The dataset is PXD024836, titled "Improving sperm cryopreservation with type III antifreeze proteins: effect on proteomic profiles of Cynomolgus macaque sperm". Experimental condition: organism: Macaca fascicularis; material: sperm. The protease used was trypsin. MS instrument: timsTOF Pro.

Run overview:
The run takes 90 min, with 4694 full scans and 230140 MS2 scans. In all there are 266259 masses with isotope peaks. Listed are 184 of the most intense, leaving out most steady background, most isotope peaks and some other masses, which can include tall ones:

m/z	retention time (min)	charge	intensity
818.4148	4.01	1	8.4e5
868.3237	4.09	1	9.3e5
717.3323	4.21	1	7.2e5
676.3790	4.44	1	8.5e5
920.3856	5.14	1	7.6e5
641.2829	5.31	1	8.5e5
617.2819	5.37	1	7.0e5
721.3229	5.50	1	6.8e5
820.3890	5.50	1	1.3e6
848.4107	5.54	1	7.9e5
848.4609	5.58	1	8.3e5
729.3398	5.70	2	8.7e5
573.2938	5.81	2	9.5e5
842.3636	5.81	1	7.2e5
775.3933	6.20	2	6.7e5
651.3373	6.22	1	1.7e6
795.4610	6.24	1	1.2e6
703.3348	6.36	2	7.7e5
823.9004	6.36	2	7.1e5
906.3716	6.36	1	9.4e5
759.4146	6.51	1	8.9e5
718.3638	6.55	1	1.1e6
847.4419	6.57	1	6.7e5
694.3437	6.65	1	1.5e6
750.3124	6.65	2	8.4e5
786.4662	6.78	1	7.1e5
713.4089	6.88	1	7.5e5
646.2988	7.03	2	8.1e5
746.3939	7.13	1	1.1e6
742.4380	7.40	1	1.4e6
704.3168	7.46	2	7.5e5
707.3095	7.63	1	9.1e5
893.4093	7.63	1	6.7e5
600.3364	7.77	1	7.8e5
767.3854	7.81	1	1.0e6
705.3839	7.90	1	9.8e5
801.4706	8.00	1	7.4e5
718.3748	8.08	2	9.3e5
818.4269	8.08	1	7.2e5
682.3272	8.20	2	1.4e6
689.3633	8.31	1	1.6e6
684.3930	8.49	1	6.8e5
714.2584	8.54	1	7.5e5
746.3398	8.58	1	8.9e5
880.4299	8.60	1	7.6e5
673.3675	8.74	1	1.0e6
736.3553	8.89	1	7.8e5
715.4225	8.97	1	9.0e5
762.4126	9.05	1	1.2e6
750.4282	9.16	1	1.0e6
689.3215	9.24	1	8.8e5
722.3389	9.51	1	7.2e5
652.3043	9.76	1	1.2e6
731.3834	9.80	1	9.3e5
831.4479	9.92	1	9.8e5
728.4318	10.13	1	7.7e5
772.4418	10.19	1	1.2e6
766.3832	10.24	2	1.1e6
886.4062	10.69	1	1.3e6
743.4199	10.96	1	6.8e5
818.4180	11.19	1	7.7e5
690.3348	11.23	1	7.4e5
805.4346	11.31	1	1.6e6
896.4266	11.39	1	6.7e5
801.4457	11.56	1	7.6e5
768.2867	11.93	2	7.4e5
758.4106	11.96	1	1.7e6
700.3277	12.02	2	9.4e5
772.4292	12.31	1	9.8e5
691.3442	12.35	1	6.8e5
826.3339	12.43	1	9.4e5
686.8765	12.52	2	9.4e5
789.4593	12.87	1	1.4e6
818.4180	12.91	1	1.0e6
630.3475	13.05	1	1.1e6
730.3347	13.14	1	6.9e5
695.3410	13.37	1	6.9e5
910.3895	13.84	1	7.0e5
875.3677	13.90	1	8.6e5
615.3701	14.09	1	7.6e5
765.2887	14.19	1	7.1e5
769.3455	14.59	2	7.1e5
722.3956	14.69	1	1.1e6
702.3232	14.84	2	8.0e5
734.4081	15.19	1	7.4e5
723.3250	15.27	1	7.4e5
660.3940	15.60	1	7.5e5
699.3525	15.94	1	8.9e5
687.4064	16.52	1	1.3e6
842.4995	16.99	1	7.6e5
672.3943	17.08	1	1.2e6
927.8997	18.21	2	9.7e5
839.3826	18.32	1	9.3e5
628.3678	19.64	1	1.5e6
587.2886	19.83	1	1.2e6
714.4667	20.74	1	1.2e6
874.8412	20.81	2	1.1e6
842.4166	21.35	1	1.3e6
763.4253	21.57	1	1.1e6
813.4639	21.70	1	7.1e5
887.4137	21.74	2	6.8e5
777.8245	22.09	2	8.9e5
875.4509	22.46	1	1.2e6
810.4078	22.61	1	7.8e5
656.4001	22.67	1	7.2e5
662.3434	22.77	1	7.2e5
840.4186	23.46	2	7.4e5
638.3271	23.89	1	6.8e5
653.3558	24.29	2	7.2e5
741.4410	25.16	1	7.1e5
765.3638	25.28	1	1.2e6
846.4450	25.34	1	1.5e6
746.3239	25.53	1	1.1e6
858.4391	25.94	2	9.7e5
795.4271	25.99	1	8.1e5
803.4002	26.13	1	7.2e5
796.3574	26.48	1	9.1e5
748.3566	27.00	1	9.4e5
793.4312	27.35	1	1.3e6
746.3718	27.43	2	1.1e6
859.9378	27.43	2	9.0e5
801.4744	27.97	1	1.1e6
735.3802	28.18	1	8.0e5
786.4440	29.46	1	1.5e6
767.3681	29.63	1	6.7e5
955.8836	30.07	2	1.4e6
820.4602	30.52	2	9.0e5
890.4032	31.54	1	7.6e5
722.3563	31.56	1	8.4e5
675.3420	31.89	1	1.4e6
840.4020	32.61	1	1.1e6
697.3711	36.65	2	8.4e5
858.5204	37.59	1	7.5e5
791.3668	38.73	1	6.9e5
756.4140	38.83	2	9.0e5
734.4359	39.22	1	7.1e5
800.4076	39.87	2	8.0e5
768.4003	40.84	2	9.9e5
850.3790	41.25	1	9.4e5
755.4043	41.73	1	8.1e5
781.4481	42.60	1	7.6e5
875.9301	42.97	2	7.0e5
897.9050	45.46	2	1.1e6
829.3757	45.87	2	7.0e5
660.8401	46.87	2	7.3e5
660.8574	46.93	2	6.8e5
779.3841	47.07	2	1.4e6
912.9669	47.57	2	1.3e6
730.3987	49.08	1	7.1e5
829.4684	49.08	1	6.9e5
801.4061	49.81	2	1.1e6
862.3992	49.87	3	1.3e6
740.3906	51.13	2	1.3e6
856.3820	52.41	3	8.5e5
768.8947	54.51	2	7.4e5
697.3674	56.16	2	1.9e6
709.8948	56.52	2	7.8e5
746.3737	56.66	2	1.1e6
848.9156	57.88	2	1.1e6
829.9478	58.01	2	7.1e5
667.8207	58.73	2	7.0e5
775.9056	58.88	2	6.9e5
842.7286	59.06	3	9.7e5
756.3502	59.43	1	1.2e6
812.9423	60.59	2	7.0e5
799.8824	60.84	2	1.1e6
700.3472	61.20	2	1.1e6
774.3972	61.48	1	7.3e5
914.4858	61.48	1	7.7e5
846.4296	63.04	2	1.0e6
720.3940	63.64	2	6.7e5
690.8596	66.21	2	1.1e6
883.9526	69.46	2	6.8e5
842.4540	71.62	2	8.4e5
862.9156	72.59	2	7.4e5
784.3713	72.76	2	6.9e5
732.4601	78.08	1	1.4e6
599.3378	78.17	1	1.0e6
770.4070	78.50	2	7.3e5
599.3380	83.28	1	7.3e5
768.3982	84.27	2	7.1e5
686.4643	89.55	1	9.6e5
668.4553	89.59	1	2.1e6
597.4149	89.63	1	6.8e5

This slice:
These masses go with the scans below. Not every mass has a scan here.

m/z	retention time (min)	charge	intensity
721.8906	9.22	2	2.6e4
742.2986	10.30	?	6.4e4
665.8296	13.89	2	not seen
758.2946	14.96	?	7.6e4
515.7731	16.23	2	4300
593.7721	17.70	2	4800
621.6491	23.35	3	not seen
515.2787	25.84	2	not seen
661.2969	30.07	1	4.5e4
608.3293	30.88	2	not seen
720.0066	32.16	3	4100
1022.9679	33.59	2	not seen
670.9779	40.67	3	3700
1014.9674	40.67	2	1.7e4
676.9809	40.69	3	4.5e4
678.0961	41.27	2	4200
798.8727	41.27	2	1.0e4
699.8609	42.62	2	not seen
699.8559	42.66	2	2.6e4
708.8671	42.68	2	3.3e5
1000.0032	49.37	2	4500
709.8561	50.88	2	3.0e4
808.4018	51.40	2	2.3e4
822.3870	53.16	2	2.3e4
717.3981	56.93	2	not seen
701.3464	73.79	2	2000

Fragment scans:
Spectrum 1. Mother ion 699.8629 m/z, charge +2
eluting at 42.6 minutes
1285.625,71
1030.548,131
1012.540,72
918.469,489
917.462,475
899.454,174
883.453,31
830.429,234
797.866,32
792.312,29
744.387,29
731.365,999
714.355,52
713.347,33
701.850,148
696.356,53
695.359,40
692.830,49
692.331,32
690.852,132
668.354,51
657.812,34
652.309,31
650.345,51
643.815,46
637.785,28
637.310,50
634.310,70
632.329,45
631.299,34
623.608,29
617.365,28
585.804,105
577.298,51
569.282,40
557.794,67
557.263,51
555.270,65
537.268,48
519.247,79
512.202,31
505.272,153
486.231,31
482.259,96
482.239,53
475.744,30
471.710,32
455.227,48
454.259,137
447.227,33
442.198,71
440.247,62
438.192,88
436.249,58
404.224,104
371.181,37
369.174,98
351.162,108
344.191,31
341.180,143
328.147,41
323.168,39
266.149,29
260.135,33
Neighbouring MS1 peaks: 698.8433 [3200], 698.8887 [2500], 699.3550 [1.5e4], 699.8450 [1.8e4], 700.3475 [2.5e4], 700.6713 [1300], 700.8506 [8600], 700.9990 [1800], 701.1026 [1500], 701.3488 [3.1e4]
Ion assignments: 328.147 (int. PET), 341.180 (a4), 351.162 (b4-18), 369.174 (b4), 404.224 (y3), 454.259 (a5), 482.259 (b5), 505.272 (y4), 569.282 (b6), 577.298 (y11-17(2+)), 585.804 (y11(2+)), 634.310 (y5), 650.345 (b7-18), 668.354 (b7), 690.852 (precursor-18(2+)), 713.347 (y6-18), 731.365 (y6), 830.429 (y7), 899.454 (y8-18), 917.462 (y8), 918.469 (y8 isotope), 1012.540 (y9-18), 1030.548 (y9), 1285.625 (y12)
Top hit: IDGT[-18.0106]ISVPETWAK [likely, 75%]; alternatively ID[-18.0106]GTISVPETWAK [unlikely, 10%]
The doubt is over which residue is modified.

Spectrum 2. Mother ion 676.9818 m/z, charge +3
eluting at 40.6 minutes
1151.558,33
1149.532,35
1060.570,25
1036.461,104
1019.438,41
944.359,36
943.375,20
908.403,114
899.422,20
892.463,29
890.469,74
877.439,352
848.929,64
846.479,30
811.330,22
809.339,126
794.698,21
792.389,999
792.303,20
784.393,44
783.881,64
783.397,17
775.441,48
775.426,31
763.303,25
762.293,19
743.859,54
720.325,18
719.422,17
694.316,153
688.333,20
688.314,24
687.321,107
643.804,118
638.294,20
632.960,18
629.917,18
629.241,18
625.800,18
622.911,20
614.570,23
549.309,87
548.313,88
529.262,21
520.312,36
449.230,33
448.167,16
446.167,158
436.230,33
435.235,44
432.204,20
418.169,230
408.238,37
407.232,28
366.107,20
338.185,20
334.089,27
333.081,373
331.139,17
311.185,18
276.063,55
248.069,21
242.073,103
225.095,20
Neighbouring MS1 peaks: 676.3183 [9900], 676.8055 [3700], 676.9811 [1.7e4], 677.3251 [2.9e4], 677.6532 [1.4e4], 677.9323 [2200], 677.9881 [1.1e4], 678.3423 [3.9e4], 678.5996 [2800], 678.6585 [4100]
Ion assignments: 225.095 (int. SH), 248.069 (a2), 276.063 (b2), 331.139 (int. C[+57.0215]GI), 333.081 (b3), 418.169 (a4), 432.204 (y4-17), 446.167 (b4), 449.230 (y4), 548.313 (int. PLSHL), 638.294 (b6-18), 643.804 (y12(2+)), 687.321 (y13(2+)), 688.314 (b13-17(2+)), 694.316 (y7), 743.859 (y14(2+)), 783.881 (y15-17(2+)), 792.303 (y8-17), 792.389 (y15(2+)), 809.339 (y8), 848.929 (y16(2+)), 877.439 (y17(2+)), 908.403 (y9), 1019.438 (y10-17), 1036.461 (y10), 1149.532 (y11)
Top hit: DC[+57.0215]GIPLSHLQVDGGMTSNK [confident, 99%]

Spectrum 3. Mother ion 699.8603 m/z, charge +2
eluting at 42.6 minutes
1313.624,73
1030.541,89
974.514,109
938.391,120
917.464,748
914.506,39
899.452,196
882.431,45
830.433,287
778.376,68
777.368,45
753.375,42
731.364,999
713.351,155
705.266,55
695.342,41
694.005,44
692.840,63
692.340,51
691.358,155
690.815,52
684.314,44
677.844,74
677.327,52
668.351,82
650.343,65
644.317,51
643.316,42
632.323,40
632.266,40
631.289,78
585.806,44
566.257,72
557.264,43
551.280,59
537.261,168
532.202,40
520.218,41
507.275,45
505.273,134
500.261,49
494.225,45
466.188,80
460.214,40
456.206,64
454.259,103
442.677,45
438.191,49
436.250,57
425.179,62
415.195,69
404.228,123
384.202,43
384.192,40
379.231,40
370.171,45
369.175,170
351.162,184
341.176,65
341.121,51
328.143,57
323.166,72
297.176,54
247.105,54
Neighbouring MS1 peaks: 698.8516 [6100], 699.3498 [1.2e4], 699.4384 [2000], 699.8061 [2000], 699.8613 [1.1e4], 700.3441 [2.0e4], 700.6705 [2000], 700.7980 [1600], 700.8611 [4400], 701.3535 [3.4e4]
Ion assignments: 341.176 (a4), 351.162 (b4-18), 369.175 (b4), 404.228 (y3), 505.273 (y4), 551.280 (b6-18), 585.806 (y11(2+)), 643.316 (y12(2+)), 650.343 (b7-18), 668.351 (b7), 691.358 (precursor-17(2+)), 713.351 (y6-18), 731.364 (y6), 830.433 (y7), 899.452 (y8-18), 917.464 (y8), 1030.541 (y9)
Top hit: IDGT[-18.0106]ISVPETWAK [likely, 75%]; alternatively ID[-18.0106]GTISVPETWAK [unlikely, 15%]
The doubt is over which residue is modified.

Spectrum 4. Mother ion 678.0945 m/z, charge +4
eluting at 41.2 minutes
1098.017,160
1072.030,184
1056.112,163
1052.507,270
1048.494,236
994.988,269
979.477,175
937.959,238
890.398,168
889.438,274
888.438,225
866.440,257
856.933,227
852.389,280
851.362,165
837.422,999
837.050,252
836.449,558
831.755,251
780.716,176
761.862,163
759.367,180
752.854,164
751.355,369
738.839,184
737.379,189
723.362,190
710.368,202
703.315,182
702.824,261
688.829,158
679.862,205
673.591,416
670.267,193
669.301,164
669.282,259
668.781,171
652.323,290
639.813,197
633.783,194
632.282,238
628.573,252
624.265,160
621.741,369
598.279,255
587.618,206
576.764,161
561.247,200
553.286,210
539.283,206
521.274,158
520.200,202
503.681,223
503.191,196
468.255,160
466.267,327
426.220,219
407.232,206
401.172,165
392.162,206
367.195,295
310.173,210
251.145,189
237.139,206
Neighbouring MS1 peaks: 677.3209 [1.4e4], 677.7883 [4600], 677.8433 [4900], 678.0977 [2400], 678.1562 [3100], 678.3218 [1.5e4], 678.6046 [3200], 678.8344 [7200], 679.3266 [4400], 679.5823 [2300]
Ion assignments: 367.195 (y3), 466.267 (y4), 468.255 (y9(2+)), 553.286 (y5), 673.591 (precursor-18(4+)), 723.362 (y7), 752.854 (b13-17(2+)), 836.449 (y8), 856.933 (y16-18(2+)), 979.477 (b9), 994.988 (y18(2+))
Top hit: SLGLHVNEEEQERPVGVLT[-18.0106]SSVYGK [unlikely, 20%]; alternatively SLGLHVNEEEQERPVGVLTS[-18.0106]SVYGK [unlikely, 15%]
The doubt is over which residue is modified.

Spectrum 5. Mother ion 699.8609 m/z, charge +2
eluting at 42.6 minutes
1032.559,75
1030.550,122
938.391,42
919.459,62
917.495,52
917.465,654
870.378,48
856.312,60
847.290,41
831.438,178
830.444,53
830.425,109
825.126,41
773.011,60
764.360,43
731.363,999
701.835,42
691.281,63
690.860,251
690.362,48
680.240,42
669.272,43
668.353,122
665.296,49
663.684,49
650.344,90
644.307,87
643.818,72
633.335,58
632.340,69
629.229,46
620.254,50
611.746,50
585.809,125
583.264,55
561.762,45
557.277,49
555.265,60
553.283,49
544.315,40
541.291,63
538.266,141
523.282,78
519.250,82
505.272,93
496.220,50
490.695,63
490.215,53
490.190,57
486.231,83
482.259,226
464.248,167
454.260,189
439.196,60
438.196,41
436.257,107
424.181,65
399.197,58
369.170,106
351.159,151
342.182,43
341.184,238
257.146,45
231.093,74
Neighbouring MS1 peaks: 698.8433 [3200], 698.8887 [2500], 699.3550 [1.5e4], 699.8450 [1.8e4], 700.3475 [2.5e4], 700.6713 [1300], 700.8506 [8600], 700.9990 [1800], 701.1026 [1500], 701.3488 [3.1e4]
Ion assignments: 231.093 (int. ET), 351.159 (b4-18), 369.170 (b4), 454.260 (a5), 464.248 (b5-18), 482.259 (b5), 505.272 (y4), 585.809 (y11(2+)), 650.344 (b7-18), 668.353 (b7), 690.860 (precursor-18(2+)), 731.363 (y6), 830.444 (y7), 917.465 (y8), 1030.550 (y9)
Top hit: IDGT[-18.0106]ISVPETWAK [unlikely, 30%]; alternatively ID[-18.0106]GTISVPETWAK [unlikely, 10%]
The doubt is over which residue is modified.

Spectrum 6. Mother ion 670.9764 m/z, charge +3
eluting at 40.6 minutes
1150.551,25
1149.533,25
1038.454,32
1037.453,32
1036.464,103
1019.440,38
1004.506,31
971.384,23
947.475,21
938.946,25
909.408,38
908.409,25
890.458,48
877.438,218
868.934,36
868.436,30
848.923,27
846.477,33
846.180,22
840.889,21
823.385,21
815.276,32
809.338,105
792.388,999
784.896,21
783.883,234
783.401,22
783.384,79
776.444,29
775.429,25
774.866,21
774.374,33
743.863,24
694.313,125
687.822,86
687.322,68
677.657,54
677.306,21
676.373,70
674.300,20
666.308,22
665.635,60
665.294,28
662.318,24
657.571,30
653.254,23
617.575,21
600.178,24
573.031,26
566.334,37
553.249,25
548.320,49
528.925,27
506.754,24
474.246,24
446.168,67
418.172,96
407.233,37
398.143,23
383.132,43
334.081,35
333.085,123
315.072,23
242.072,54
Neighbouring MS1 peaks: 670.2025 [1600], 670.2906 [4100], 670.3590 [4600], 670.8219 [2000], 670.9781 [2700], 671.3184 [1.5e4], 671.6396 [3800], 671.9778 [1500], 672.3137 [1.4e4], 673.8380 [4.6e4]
Against scan 2, the neutral mass is about 18.02 Da lighter. The peaks in common include that scan's y8, y9, y10, y13(2+), y14(2+), y15(2+), y16(2+) and y17(2+). Shifted by that mass: scan 2's b3 to 315.072.
Ion assignments: 315.072 (b3), 676.373 (int. PLSHLQ), 687.322 (y13(2+)), 687.822 (b13(2+)), 694.313 (y7), 743.863 (y14(2+)), 783.384 (y15-18(2+)), 783.883 (y15-17(2+)), 792.388 (y15(2+)), 809.338 (y8), 848.923 (y16(2+)), 868.436 (y17-18(2+)), 868.934 (y17-17(2+)), 877.438 (y17(2+)), 908.409 (y9), 1019.440 (y10-17), 1036.464 (y10)
Top hit: D[-18.0106]C[+57.0215]GIPLSHLQVDGGMTSNK [probable, 85%]

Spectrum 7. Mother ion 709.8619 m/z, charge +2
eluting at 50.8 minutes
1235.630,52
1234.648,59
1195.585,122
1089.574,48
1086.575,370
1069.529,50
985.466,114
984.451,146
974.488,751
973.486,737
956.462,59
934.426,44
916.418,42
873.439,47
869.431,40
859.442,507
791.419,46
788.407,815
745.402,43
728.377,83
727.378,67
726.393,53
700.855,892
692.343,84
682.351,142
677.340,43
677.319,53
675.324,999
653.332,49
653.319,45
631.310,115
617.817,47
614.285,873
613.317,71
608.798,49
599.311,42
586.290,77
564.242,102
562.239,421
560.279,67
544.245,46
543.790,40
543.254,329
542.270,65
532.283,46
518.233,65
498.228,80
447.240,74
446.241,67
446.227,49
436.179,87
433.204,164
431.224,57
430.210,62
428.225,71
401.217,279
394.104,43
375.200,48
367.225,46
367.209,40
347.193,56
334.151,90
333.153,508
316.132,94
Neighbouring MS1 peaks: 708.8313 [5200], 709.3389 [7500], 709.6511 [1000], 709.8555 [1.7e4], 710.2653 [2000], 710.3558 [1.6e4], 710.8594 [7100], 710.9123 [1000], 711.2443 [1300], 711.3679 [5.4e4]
Ion assignments: 316.132 (b3-17), 333.153 (b3), 375.200 (int. FIN), 428.225 (b4-18), 433.204 (y3), 446.241 (b4), 532.283 (a5), 542.270 (b5-18), 543.254 (b5-17), 543.790 (y9(2+)), 560.279 (b5), 562.239 (y4), 608.798 (y10-17(2+)), 614.285 (b6-17), 631.310 (b6), 675.324 (y5), 700.855 (precursor-18(2+)), 726.393 (b7-18), 727.378 (b7-17), 788.407 (y6), 859.442 (y7), 956.462 (y8-17), 973.486 (y8), 974.488 (y8 isotope), 1069.529 (y9-17), 1086.575 (y9)
Top hit: QGFINAIIEEER [confident, 99%]

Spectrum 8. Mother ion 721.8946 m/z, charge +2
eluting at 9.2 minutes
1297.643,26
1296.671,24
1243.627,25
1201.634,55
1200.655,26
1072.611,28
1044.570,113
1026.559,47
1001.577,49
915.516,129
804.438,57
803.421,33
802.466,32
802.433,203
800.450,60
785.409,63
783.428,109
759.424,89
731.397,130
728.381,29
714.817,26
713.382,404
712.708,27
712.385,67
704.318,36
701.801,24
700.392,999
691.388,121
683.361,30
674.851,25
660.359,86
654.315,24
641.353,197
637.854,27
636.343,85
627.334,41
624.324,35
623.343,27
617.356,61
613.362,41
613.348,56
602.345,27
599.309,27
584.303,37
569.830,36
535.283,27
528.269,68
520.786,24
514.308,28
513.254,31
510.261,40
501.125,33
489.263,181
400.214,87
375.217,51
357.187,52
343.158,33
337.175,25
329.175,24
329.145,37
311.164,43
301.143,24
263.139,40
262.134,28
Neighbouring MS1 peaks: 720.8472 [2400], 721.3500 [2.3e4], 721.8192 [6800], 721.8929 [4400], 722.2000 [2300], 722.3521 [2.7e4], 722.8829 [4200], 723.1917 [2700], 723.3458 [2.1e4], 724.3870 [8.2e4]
Ion assignments: 262.134 (y2), 311.164 (b3-18), 329.175 (b3), 343.158 (int. NLD), 375.217 (y3), 400.214 (b4), 489.263 (y4), 510.261 (b5-18), 528.269 (b5), 613.362 (a6), 623.343 (b6-18), 624.324 (b6-17), 641.353 (b6), 660.359 (y5), 712.385 (b7), 713.382 (precursor-17(2+)), 731.397 (y6), 783.428 (b8), 785.409 (y7-17), 802.433 (y7), 915.516 (y8), 1026.559 (y9-17), 1296.671 (b12), 1297.643 (y12-17)
Top hit: KAEAQIAAK[+43.0058]NLDK [probable, 90%]

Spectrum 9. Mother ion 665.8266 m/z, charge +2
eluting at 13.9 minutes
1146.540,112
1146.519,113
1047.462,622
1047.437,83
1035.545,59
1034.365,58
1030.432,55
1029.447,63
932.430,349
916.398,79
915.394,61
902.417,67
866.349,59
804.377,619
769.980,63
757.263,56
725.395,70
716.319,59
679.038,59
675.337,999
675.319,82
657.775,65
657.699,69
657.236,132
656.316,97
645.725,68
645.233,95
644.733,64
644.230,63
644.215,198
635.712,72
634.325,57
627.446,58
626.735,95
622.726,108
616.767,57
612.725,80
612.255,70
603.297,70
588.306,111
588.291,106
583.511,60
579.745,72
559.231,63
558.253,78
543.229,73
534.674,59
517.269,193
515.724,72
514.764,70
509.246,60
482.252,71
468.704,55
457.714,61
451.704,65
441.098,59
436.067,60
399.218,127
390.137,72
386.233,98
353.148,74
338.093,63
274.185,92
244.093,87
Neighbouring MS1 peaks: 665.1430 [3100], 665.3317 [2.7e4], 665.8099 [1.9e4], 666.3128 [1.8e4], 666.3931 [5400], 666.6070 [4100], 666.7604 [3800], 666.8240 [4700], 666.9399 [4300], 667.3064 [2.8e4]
Ion assignments: 274.185 (y2), 399.218 (b4), 457.714 (y8-18(2+)), 515.724 (y9-17(2+)), 517.269 (y4), 588.306 (y5), 656.316 (b6), 675.337 (y6), 804.377 (y7), 932.430 (y8), 1029.447 (y9-18), 1030.432 (y9-17), 1047.462 (y9), 1146.540 (y10)
Top hit: LAVDQESADQVR [confident, 99%]

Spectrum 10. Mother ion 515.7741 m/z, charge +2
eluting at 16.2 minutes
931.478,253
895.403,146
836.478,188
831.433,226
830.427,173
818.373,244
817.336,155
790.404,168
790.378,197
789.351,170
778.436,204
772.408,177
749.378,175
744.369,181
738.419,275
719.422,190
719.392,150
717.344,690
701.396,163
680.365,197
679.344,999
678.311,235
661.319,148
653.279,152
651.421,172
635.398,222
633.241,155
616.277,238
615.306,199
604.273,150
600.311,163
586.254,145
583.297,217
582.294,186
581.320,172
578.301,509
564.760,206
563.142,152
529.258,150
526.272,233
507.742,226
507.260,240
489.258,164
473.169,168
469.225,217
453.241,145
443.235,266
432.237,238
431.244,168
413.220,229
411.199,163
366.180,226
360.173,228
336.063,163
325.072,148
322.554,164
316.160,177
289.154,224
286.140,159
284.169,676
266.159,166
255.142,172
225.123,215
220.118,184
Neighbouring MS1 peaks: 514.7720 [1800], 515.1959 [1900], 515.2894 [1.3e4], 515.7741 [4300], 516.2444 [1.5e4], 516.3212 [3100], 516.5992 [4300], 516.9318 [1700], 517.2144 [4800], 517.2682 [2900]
Ion assignments: 507.260 (precursor-17(2+)), 586.254 (y5-18), 604.273 (y5), 717.344 (y6), 830.427 (y7), 931.478 (y8)
Top hit: VTILEADNR [possible, 50%]

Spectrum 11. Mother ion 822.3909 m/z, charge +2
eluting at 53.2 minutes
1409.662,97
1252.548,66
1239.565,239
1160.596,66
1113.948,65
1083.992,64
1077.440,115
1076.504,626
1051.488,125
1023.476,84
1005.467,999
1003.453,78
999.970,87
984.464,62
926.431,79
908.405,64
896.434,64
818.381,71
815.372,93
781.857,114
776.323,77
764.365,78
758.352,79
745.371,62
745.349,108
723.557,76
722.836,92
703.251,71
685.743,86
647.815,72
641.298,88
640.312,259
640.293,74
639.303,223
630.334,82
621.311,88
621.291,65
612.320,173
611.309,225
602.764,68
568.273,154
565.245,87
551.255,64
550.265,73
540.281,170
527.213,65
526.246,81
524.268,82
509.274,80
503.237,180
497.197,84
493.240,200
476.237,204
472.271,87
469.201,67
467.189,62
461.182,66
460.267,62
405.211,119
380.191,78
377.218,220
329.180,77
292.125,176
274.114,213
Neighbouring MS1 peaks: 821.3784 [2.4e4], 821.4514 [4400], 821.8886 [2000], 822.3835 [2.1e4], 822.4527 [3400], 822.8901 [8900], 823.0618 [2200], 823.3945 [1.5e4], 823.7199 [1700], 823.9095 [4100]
Ion assignments: 274.114 (b3-18), 292.125 (b3), 405.211 (b4), 503.237 (y8(2+)), 550.265 (b5-18), 568.273 (b5), 611.309 (a6), 621.291 (b6-18), 639.303 (b6), 745.349 (y6), 908.405 (y7), 1005.467 (y8), 1076.504 (y9), 1239.565 (y10), 1409.662 (y12)
Top hit: FSGLYAPYWEPSAR [probable, 90%]

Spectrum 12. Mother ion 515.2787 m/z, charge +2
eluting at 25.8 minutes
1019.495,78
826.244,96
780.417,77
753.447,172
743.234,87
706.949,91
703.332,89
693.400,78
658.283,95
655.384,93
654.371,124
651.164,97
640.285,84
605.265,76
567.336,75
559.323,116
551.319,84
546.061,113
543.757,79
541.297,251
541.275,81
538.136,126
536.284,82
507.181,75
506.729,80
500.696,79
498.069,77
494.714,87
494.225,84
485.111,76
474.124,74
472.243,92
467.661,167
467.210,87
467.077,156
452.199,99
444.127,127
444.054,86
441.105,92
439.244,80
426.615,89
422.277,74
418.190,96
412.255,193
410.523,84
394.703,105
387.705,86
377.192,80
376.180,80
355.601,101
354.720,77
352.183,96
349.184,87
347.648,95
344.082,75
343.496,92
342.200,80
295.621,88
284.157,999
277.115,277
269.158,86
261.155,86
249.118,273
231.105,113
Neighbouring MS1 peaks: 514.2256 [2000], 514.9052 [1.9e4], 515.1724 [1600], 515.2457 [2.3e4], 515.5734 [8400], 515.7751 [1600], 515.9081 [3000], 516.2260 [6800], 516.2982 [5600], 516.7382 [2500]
Ion assignments: 249.118 (a2), 277.115 (b2), 284.157 (y3), 342.200 (int. EVI), 376.180 (b3), 412.255 (y4), 541.297 (y5), 654.371 (y6), 753.447 (y7)
Top hit: FEVIEKPPA [confident, 99%]

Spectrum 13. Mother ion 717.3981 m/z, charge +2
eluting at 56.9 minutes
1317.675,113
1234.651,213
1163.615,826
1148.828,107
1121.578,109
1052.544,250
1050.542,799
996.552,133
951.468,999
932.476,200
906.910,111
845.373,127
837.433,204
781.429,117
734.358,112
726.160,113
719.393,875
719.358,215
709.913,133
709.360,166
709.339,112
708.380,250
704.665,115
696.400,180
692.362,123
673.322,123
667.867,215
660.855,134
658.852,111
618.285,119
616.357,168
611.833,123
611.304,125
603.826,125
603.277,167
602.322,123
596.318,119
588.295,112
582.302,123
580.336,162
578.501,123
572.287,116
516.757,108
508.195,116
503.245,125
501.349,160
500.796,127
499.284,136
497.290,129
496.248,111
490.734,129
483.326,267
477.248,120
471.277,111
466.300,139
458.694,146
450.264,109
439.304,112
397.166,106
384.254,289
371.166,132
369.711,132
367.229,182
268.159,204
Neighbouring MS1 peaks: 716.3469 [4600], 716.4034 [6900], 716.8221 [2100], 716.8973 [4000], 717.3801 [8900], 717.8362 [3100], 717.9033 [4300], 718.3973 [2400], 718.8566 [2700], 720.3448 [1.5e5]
Ion assignments: 367.229 (b4-17), 384.254 (b4), 466.300 (b5-17), 483.326 (b5), 708.380 (precursor-18(2+)), 951.468 (y8), 1050.542 (y9), 1121.578 (y10), 1234.651 (y11)
Top hit: KAIAVTVQEM[+15.9949]VTK [likely, 65%]

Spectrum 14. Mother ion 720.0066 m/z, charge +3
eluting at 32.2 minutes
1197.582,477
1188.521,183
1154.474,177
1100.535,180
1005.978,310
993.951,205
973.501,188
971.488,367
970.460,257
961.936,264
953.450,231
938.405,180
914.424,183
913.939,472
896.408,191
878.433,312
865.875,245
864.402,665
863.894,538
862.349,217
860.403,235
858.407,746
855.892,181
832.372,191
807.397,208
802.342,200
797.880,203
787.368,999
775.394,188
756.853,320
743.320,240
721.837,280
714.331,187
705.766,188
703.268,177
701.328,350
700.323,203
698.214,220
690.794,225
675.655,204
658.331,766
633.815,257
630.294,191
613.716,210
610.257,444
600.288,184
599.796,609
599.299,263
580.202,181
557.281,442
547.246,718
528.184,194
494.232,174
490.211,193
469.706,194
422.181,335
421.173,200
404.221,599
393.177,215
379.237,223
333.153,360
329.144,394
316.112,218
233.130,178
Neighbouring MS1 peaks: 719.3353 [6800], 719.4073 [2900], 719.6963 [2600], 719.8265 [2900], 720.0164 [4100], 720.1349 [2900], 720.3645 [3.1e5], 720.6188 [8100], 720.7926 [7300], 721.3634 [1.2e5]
Ion assignments: 329.144 (int. NVD), 333.153 (b3), 528.184 (int. ETC[+57.0215]H), 547.246 (b5), 557.281 (y4), 599.299 (y10(2+)), 633.815 (y11-18(2+)), 658.331 (y5), 714.331 (precursor-17(3+)), 743.320 (b7-17), 756.853 (y13(2+)), 787.368 (y6), 797.880 (y14-17(2+)), 858.407 (y7), 863.894 (y15(2+)), 864.402 (y15(2+) isotope), 961.936 (y17-17(2+)), 970.460 (y17(2+)), 971.488 (y8), 1005.978 (y18(2+)), 1100.535 (y9), 1197.582 (y10)
Top hit: FANVDVNNSPELAETC[+57.0215]HIK [confident, 99%]

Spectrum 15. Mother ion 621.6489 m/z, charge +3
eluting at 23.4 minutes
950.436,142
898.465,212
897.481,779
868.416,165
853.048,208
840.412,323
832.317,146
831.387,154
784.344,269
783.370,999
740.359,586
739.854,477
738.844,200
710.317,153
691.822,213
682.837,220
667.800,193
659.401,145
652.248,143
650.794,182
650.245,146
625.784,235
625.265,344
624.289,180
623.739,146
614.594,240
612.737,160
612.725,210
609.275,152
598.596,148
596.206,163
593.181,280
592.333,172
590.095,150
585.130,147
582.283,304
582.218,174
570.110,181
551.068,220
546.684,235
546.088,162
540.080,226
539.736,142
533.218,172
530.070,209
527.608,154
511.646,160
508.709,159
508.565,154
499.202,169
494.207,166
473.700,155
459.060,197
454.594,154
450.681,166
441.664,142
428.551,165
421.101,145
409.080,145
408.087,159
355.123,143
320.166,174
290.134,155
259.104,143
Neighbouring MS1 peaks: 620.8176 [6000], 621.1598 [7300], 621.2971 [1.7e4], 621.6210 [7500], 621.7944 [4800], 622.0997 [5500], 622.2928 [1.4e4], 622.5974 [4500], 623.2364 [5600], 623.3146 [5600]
Ion assignments: 682.837 (y14(2+)), 739.854 (y16(2+)), 740.359 (y16(2+) isotope), 783.370 (y17(2+)), 897.481 (y9)
Top hit: ALLSGGGSGHEPAHAGFIGK [possible, 60%]

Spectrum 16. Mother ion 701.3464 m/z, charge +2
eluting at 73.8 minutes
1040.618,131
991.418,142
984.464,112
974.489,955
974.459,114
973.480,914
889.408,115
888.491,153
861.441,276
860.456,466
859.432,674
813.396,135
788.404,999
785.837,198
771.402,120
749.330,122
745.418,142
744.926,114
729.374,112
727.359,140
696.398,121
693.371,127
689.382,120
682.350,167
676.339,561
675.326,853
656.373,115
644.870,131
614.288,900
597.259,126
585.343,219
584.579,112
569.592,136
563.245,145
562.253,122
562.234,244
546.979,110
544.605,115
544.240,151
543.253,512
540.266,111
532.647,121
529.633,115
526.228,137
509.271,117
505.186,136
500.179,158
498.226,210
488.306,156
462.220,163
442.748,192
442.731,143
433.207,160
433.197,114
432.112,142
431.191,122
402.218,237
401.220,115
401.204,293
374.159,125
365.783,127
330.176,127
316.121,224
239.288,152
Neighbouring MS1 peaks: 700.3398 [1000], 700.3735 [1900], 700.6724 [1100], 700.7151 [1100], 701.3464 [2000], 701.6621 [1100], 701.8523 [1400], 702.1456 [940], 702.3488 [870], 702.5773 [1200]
Against scan 7, the neutral mass is about 17.03 Da lighter. Recurring here: that scan's y3, y4, y5, y6, y7 and y8. Shifted by that mass: scan 7's b5 to 543.253, b6 to 614.288.
Ion assignments: 433.207 (y3), 526.228 (b5-17), 543.253 (b5), 544.240 (y4-18), 562.253 (y4), 597.259 (b6-17), 614.288 (b6), 675.326 (y5), 727.359 (b7), 771.402 (y6-17), 788.404 (y6), 859.432 (y7), 973.480 (y8), 974.489 (y8 isotope)
Top hit: [-17.0265]-QGFINAIIEEER [confident, 99%]

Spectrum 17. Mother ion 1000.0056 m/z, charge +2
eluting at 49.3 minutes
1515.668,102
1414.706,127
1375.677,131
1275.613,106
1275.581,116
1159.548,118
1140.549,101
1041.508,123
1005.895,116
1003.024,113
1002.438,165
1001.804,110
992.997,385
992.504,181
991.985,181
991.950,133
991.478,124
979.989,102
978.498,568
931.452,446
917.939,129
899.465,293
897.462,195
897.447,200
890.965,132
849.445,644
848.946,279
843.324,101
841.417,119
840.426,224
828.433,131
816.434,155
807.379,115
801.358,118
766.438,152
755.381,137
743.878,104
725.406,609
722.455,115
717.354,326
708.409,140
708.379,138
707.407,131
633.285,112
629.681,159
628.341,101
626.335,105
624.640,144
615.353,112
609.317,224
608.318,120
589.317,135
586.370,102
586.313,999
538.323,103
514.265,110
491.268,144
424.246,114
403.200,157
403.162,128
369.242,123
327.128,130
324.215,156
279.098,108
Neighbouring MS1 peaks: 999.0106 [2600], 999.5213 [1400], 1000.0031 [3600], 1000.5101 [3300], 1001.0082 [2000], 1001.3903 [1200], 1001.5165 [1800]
Ion assignments: 538.323 (int. PILVD), 586.313 (y5), 609.317 (b6-17), 626.335 (b6), 707.407 (b7-18), 708.379 (b7-17), 717.354 (y6), 725.406 (b7), 743.878 (y13(2+)), 816.434 (y7), 840.426 (y15-17(2+)), 848.946 (y15(2+)), 890.965 (y16-17(2+)), 897.462 (b9), 899.465 (y16(2+)), 917.939 (b17-18(2+)), 931.452 (y8), 991.478 (precursor-17(2+)), 991.985 (precursor-17(2+) isotope), 1159.548 (y10)
Top hit: SNTPILVDGK[+43.0058]DVMPEVNK [probable, 90%]

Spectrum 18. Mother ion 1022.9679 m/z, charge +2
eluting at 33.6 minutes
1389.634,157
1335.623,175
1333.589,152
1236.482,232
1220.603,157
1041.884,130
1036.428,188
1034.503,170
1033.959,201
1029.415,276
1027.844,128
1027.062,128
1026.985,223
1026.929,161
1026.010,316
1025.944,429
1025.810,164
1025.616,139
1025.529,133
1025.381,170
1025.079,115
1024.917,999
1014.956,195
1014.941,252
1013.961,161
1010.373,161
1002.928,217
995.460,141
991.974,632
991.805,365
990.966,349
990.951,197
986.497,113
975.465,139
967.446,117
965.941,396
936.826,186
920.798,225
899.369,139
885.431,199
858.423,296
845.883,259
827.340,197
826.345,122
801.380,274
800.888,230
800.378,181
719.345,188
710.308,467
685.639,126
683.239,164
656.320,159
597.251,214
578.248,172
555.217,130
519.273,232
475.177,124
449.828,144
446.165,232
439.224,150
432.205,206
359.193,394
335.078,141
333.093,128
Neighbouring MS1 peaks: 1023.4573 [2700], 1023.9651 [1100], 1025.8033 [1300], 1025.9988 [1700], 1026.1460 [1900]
Relative to scan 2, the neutral mass is about 16.00 Da heavier. Recurring here: that scan's b4. Moved by the same mass, divided by the ion's charge: that scan's y7 to 710.308, y15(2+) to 800.378, y17(2+) to 885.431.
Ion assignments: 333.093 (b3), 432.205 (y4-17), 446.165 (b4), 578.248 (y5-18), 656.320 (b6), 710.308 (y7), 800.378 (y15(2+)), 885.431 (y17(2+)), 975.465 (b9-18), 990.966 (precursor-64(2+)), 1013.961 (precursor-18(2+)), 1220.603 (b11), 1335.623 (b12), 1389.634 (y13)
Top hit: DC[+57.0215]GIPLSHLQVDGGM[+15.9949]TSNK [probable, 90%]

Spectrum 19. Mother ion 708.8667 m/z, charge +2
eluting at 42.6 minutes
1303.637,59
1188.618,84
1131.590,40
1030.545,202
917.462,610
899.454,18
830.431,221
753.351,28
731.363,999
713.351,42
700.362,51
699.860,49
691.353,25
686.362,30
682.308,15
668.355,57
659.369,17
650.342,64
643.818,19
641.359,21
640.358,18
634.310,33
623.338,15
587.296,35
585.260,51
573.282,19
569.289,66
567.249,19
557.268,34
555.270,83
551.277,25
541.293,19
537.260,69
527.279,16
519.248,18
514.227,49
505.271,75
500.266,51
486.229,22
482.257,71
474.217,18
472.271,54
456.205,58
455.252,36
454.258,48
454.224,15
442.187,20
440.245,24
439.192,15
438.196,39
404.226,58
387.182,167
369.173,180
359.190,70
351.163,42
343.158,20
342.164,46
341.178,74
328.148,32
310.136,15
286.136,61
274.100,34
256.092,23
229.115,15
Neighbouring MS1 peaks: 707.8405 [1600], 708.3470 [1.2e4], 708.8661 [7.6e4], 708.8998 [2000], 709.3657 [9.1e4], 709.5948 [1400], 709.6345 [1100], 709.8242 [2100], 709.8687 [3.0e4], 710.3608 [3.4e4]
Ion assignments: 229.115 (b2), 256.092 (int. DGT-18), 274.100 (int. DGT), 286.136 (b3), 310.136 (int. PET-18), 328.148 (int. PET), 359.190 (a4), 369.173 (b4-18), 387.182 (b4), 404.226 (y3), 472.271 (a5), 482.257 (b5-18), 500.266 (b5), 505.271 (y4), 514.227 (int. PETW), 569.289 (b6-18), 585.260 (int. PETWA), 587.296 (b6), 634.310 (y5), 668.355 (b7-18), 686.362 (b7), 699.860 (precursor-18(2+)), 700.362 (precursor-18(2+) isotope), 713.351 (y6-18), 731.363 (y6), 830.431 (y7), 899.454 (y8-18), 917.462 (y8), 1030.545 (y9), 1131.590 (y10), 1188.618 (y11), 1303.637 (y12)
Top hit: IDGTISVPETWAK [confident, 99%]

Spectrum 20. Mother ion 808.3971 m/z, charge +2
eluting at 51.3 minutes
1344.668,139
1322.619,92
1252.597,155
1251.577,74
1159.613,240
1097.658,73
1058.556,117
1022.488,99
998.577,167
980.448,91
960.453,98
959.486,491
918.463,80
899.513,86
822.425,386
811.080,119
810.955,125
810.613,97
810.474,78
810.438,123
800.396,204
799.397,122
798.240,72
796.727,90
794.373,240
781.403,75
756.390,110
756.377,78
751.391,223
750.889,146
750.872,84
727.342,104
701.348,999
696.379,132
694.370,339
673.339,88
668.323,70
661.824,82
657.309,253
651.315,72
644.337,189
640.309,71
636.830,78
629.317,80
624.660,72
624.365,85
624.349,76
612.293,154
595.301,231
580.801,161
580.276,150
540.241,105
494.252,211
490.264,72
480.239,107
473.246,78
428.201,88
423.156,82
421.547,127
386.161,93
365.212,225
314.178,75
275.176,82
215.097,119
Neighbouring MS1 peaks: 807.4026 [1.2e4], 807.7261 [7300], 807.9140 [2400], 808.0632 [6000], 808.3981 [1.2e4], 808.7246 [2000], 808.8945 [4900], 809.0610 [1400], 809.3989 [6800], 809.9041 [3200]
Ion assignments: 215.097 (b2), 365.212 (y3), 386.161 (b5), 480.239 (y8(2+)), 494.252 (y4), 540.241 (b7-18), 595.301 (y5), 629.317 (a8), 644.337 (y12(2+)), 657.309 (b8), 661.824 (b14(2+)), 694.370 (y6), 701.348 (y14(2+)), 750.889 (y15(2+)), 751.391 (y15(2+) isotope), 794.373 (b9), 799.397 (precursor-18(2+)), 822.425 (y7), 959.486 (y8), 1058.556 (y9), 1159.613 (y10), 1251.577 (b13), 1322.619 (b14), 1344.668 (y13)
Top hit: DVGGGATVHQVTEAFK [confident, 99%]

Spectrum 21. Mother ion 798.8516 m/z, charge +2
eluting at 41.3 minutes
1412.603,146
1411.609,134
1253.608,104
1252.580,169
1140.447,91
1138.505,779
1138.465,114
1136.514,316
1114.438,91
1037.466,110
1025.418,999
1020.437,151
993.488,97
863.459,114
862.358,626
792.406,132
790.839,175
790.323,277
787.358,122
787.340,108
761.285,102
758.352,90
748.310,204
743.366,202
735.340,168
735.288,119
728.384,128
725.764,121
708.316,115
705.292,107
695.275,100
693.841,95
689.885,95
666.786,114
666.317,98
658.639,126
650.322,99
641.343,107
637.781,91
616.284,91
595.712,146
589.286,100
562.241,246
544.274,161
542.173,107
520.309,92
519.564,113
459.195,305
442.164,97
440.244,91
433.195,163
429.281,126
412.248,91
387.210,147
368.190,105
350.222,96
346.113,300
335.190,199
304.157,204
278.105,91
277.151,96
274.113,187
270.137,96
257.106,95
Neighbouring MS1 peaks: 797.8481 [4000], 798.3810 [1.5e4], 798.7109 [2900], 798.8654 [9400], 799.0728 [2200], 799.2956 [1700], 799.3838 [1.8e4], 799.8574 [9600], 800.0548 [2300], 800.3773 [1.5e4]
Ion assignments: 304.157 (y2), 346.113 (b3), 433.195 (y3), 442.164 (b4-17), 459.195 (b4), 562.241 (y4), 735.340 (b6), 748.310 (y5), 862.358 (y6), 1025.418 (y7), 1138.505 (y8), 1411.609 (y10), 1412.603 (y10 isotope)
Top hit: GQC[+57.0215]LLYNWEEER [confident, 99%]

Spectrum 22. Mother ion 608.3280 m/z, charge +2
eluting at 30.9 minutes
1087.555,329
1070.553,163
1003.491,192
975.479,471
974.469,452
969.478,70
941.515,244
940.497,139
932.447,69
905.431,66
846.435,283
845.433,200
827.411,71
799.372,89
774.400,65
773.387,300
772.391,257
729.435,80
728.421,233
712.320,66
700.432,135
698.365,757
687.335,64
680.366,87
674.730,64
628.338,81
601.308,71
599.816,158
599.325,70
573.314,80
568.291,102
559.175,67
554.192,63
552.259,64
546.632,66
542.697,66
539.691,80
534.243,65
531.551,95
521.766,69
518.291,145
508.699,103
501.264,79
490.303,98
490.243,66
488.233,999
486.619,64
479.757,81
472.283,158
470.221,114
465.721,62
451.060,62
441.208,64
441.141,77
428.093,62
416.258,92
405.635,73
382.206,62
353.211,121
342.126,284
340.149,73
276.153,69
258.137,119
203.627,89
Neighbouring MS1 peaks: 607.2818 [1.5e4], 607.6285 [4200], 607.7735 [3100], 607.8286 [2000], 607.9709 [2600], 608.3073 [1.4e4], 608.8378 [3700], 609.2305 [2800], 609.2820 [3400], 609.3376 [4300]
Ion assignments: 258.137 (y2-18), 276.153 (y2), 342.126 (int. PDE), 353.211 (b3-18), 470.221 (y4-18), 488.233 (y4), 501.264 (b4-17), 518.291 (b4), 552.259 (int. PLPDE), 599.325 (precursor-18(2+)), 599.816 (precursor-17(2+)), 601.308 (y5), 680.366 (y6-18), 698.365 (y6), 700.432 (a6), 728.421 (b6), 827.411 (y7-18), 845.433 (y7), 940.497 (b8), 974.469 (y8), 975.479 (y8 isotope), 1087.555 (y9)
Top hit: KIEFPLPDEK [confident, 99%]

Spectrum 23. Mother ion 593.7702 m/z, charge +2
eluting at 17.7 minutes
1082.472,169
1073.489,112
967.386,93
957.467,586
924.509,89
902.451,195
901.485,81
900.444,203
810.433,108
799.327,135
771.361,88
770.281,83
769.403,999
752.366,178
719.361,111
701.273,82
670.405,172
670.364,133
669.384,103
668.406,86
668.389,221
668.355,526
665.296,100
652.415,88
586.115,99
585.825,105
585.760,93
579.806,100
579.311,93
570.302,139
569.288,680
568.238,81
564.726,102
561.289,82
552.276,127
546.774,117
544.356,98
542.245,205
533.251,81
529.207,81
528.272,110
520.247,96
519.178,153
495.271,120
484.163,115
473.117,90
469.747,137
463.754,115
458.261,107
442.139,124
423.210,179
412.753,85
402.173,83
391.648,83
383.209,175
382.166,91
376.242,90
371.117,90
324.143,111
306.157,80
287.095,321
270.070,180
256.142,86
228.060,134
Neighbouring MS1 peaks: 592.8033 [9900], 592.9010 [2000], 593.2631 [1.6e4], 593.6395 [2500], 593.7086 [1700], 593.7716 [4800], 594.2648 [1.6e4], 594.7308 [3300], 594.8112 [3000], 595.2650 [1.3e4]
Ion assignments: 270.070 (b3-17), 287.095 (b3), 383.209 (y3), 423.210 (int. VWH), 519.178 (b5), 569.288 (y4), 668.355 (y5), 752.366 (y6-17), 769.403 (y6), 900.444 (y7), 957.467 (y8)
Top hit: NDGMTVWHAR [confident, 99%]

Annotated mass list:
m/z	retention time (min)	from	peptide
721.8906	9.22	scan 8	KAEAQIAAK[+43.0058]NLDK
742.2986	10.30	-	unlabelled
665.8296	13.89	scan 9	LAVDQESADQVR
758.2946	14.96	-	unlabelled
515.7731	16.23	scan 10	VTILEADNR (only a guess)
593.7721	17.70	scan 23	NDGMTVWHAR
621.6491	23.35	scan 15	ALLSGGGSGHEPAHAGFIGK (uncertain)
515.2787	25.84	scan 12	FEVIEKPPA
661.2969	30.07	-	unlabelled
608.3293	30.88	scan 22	KIEFPLPDEK
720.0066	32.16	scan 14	FANVDVNNSPELAETC[+57.0215]HIK
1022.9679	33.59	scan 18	DC[+57.0215]GIPLSHLQVDGGM[+15.9949]TSNK
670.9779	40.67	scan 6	D[-18.0106]C[+57.0215]GIPLSHLQVDGGMTSNK
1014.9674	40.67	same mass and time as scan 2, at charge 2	DC[+57.0215]GIPLSHLQVDGGMTSNK
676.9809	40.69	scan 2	DC[+57.0215]GIPLSHLQVDGGMTSNK
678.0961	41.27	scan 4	SLGLHVNEEEQERPVGVLT[-18.0106]SSVYGK (only a guess)
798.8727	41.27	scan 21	GQC[+57.0215]LLYNWEEER
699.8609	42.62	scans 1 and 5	IDGT[-18.0106]ISVPETWAK (site uncertain)
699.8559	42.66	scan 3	IDGT[-18.0106]ISVPETWAK (site uncertain)
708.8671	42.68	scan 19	IDGTISVPETWAK
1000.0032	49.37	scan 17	SNTPILVDGK[+43.0058]DVMPEVNK
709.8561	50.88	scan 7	QGFINAIIEEER
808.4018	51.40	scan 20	DVGGGATVHQVTEAFK
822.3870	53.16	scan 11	FSGLYAPYWEPSAR
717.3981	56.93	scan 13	KAIAVTVQEM[+15.9949]VTK (uncertain)
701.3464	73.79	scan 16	[-17.0265]-QGFINAIIEEER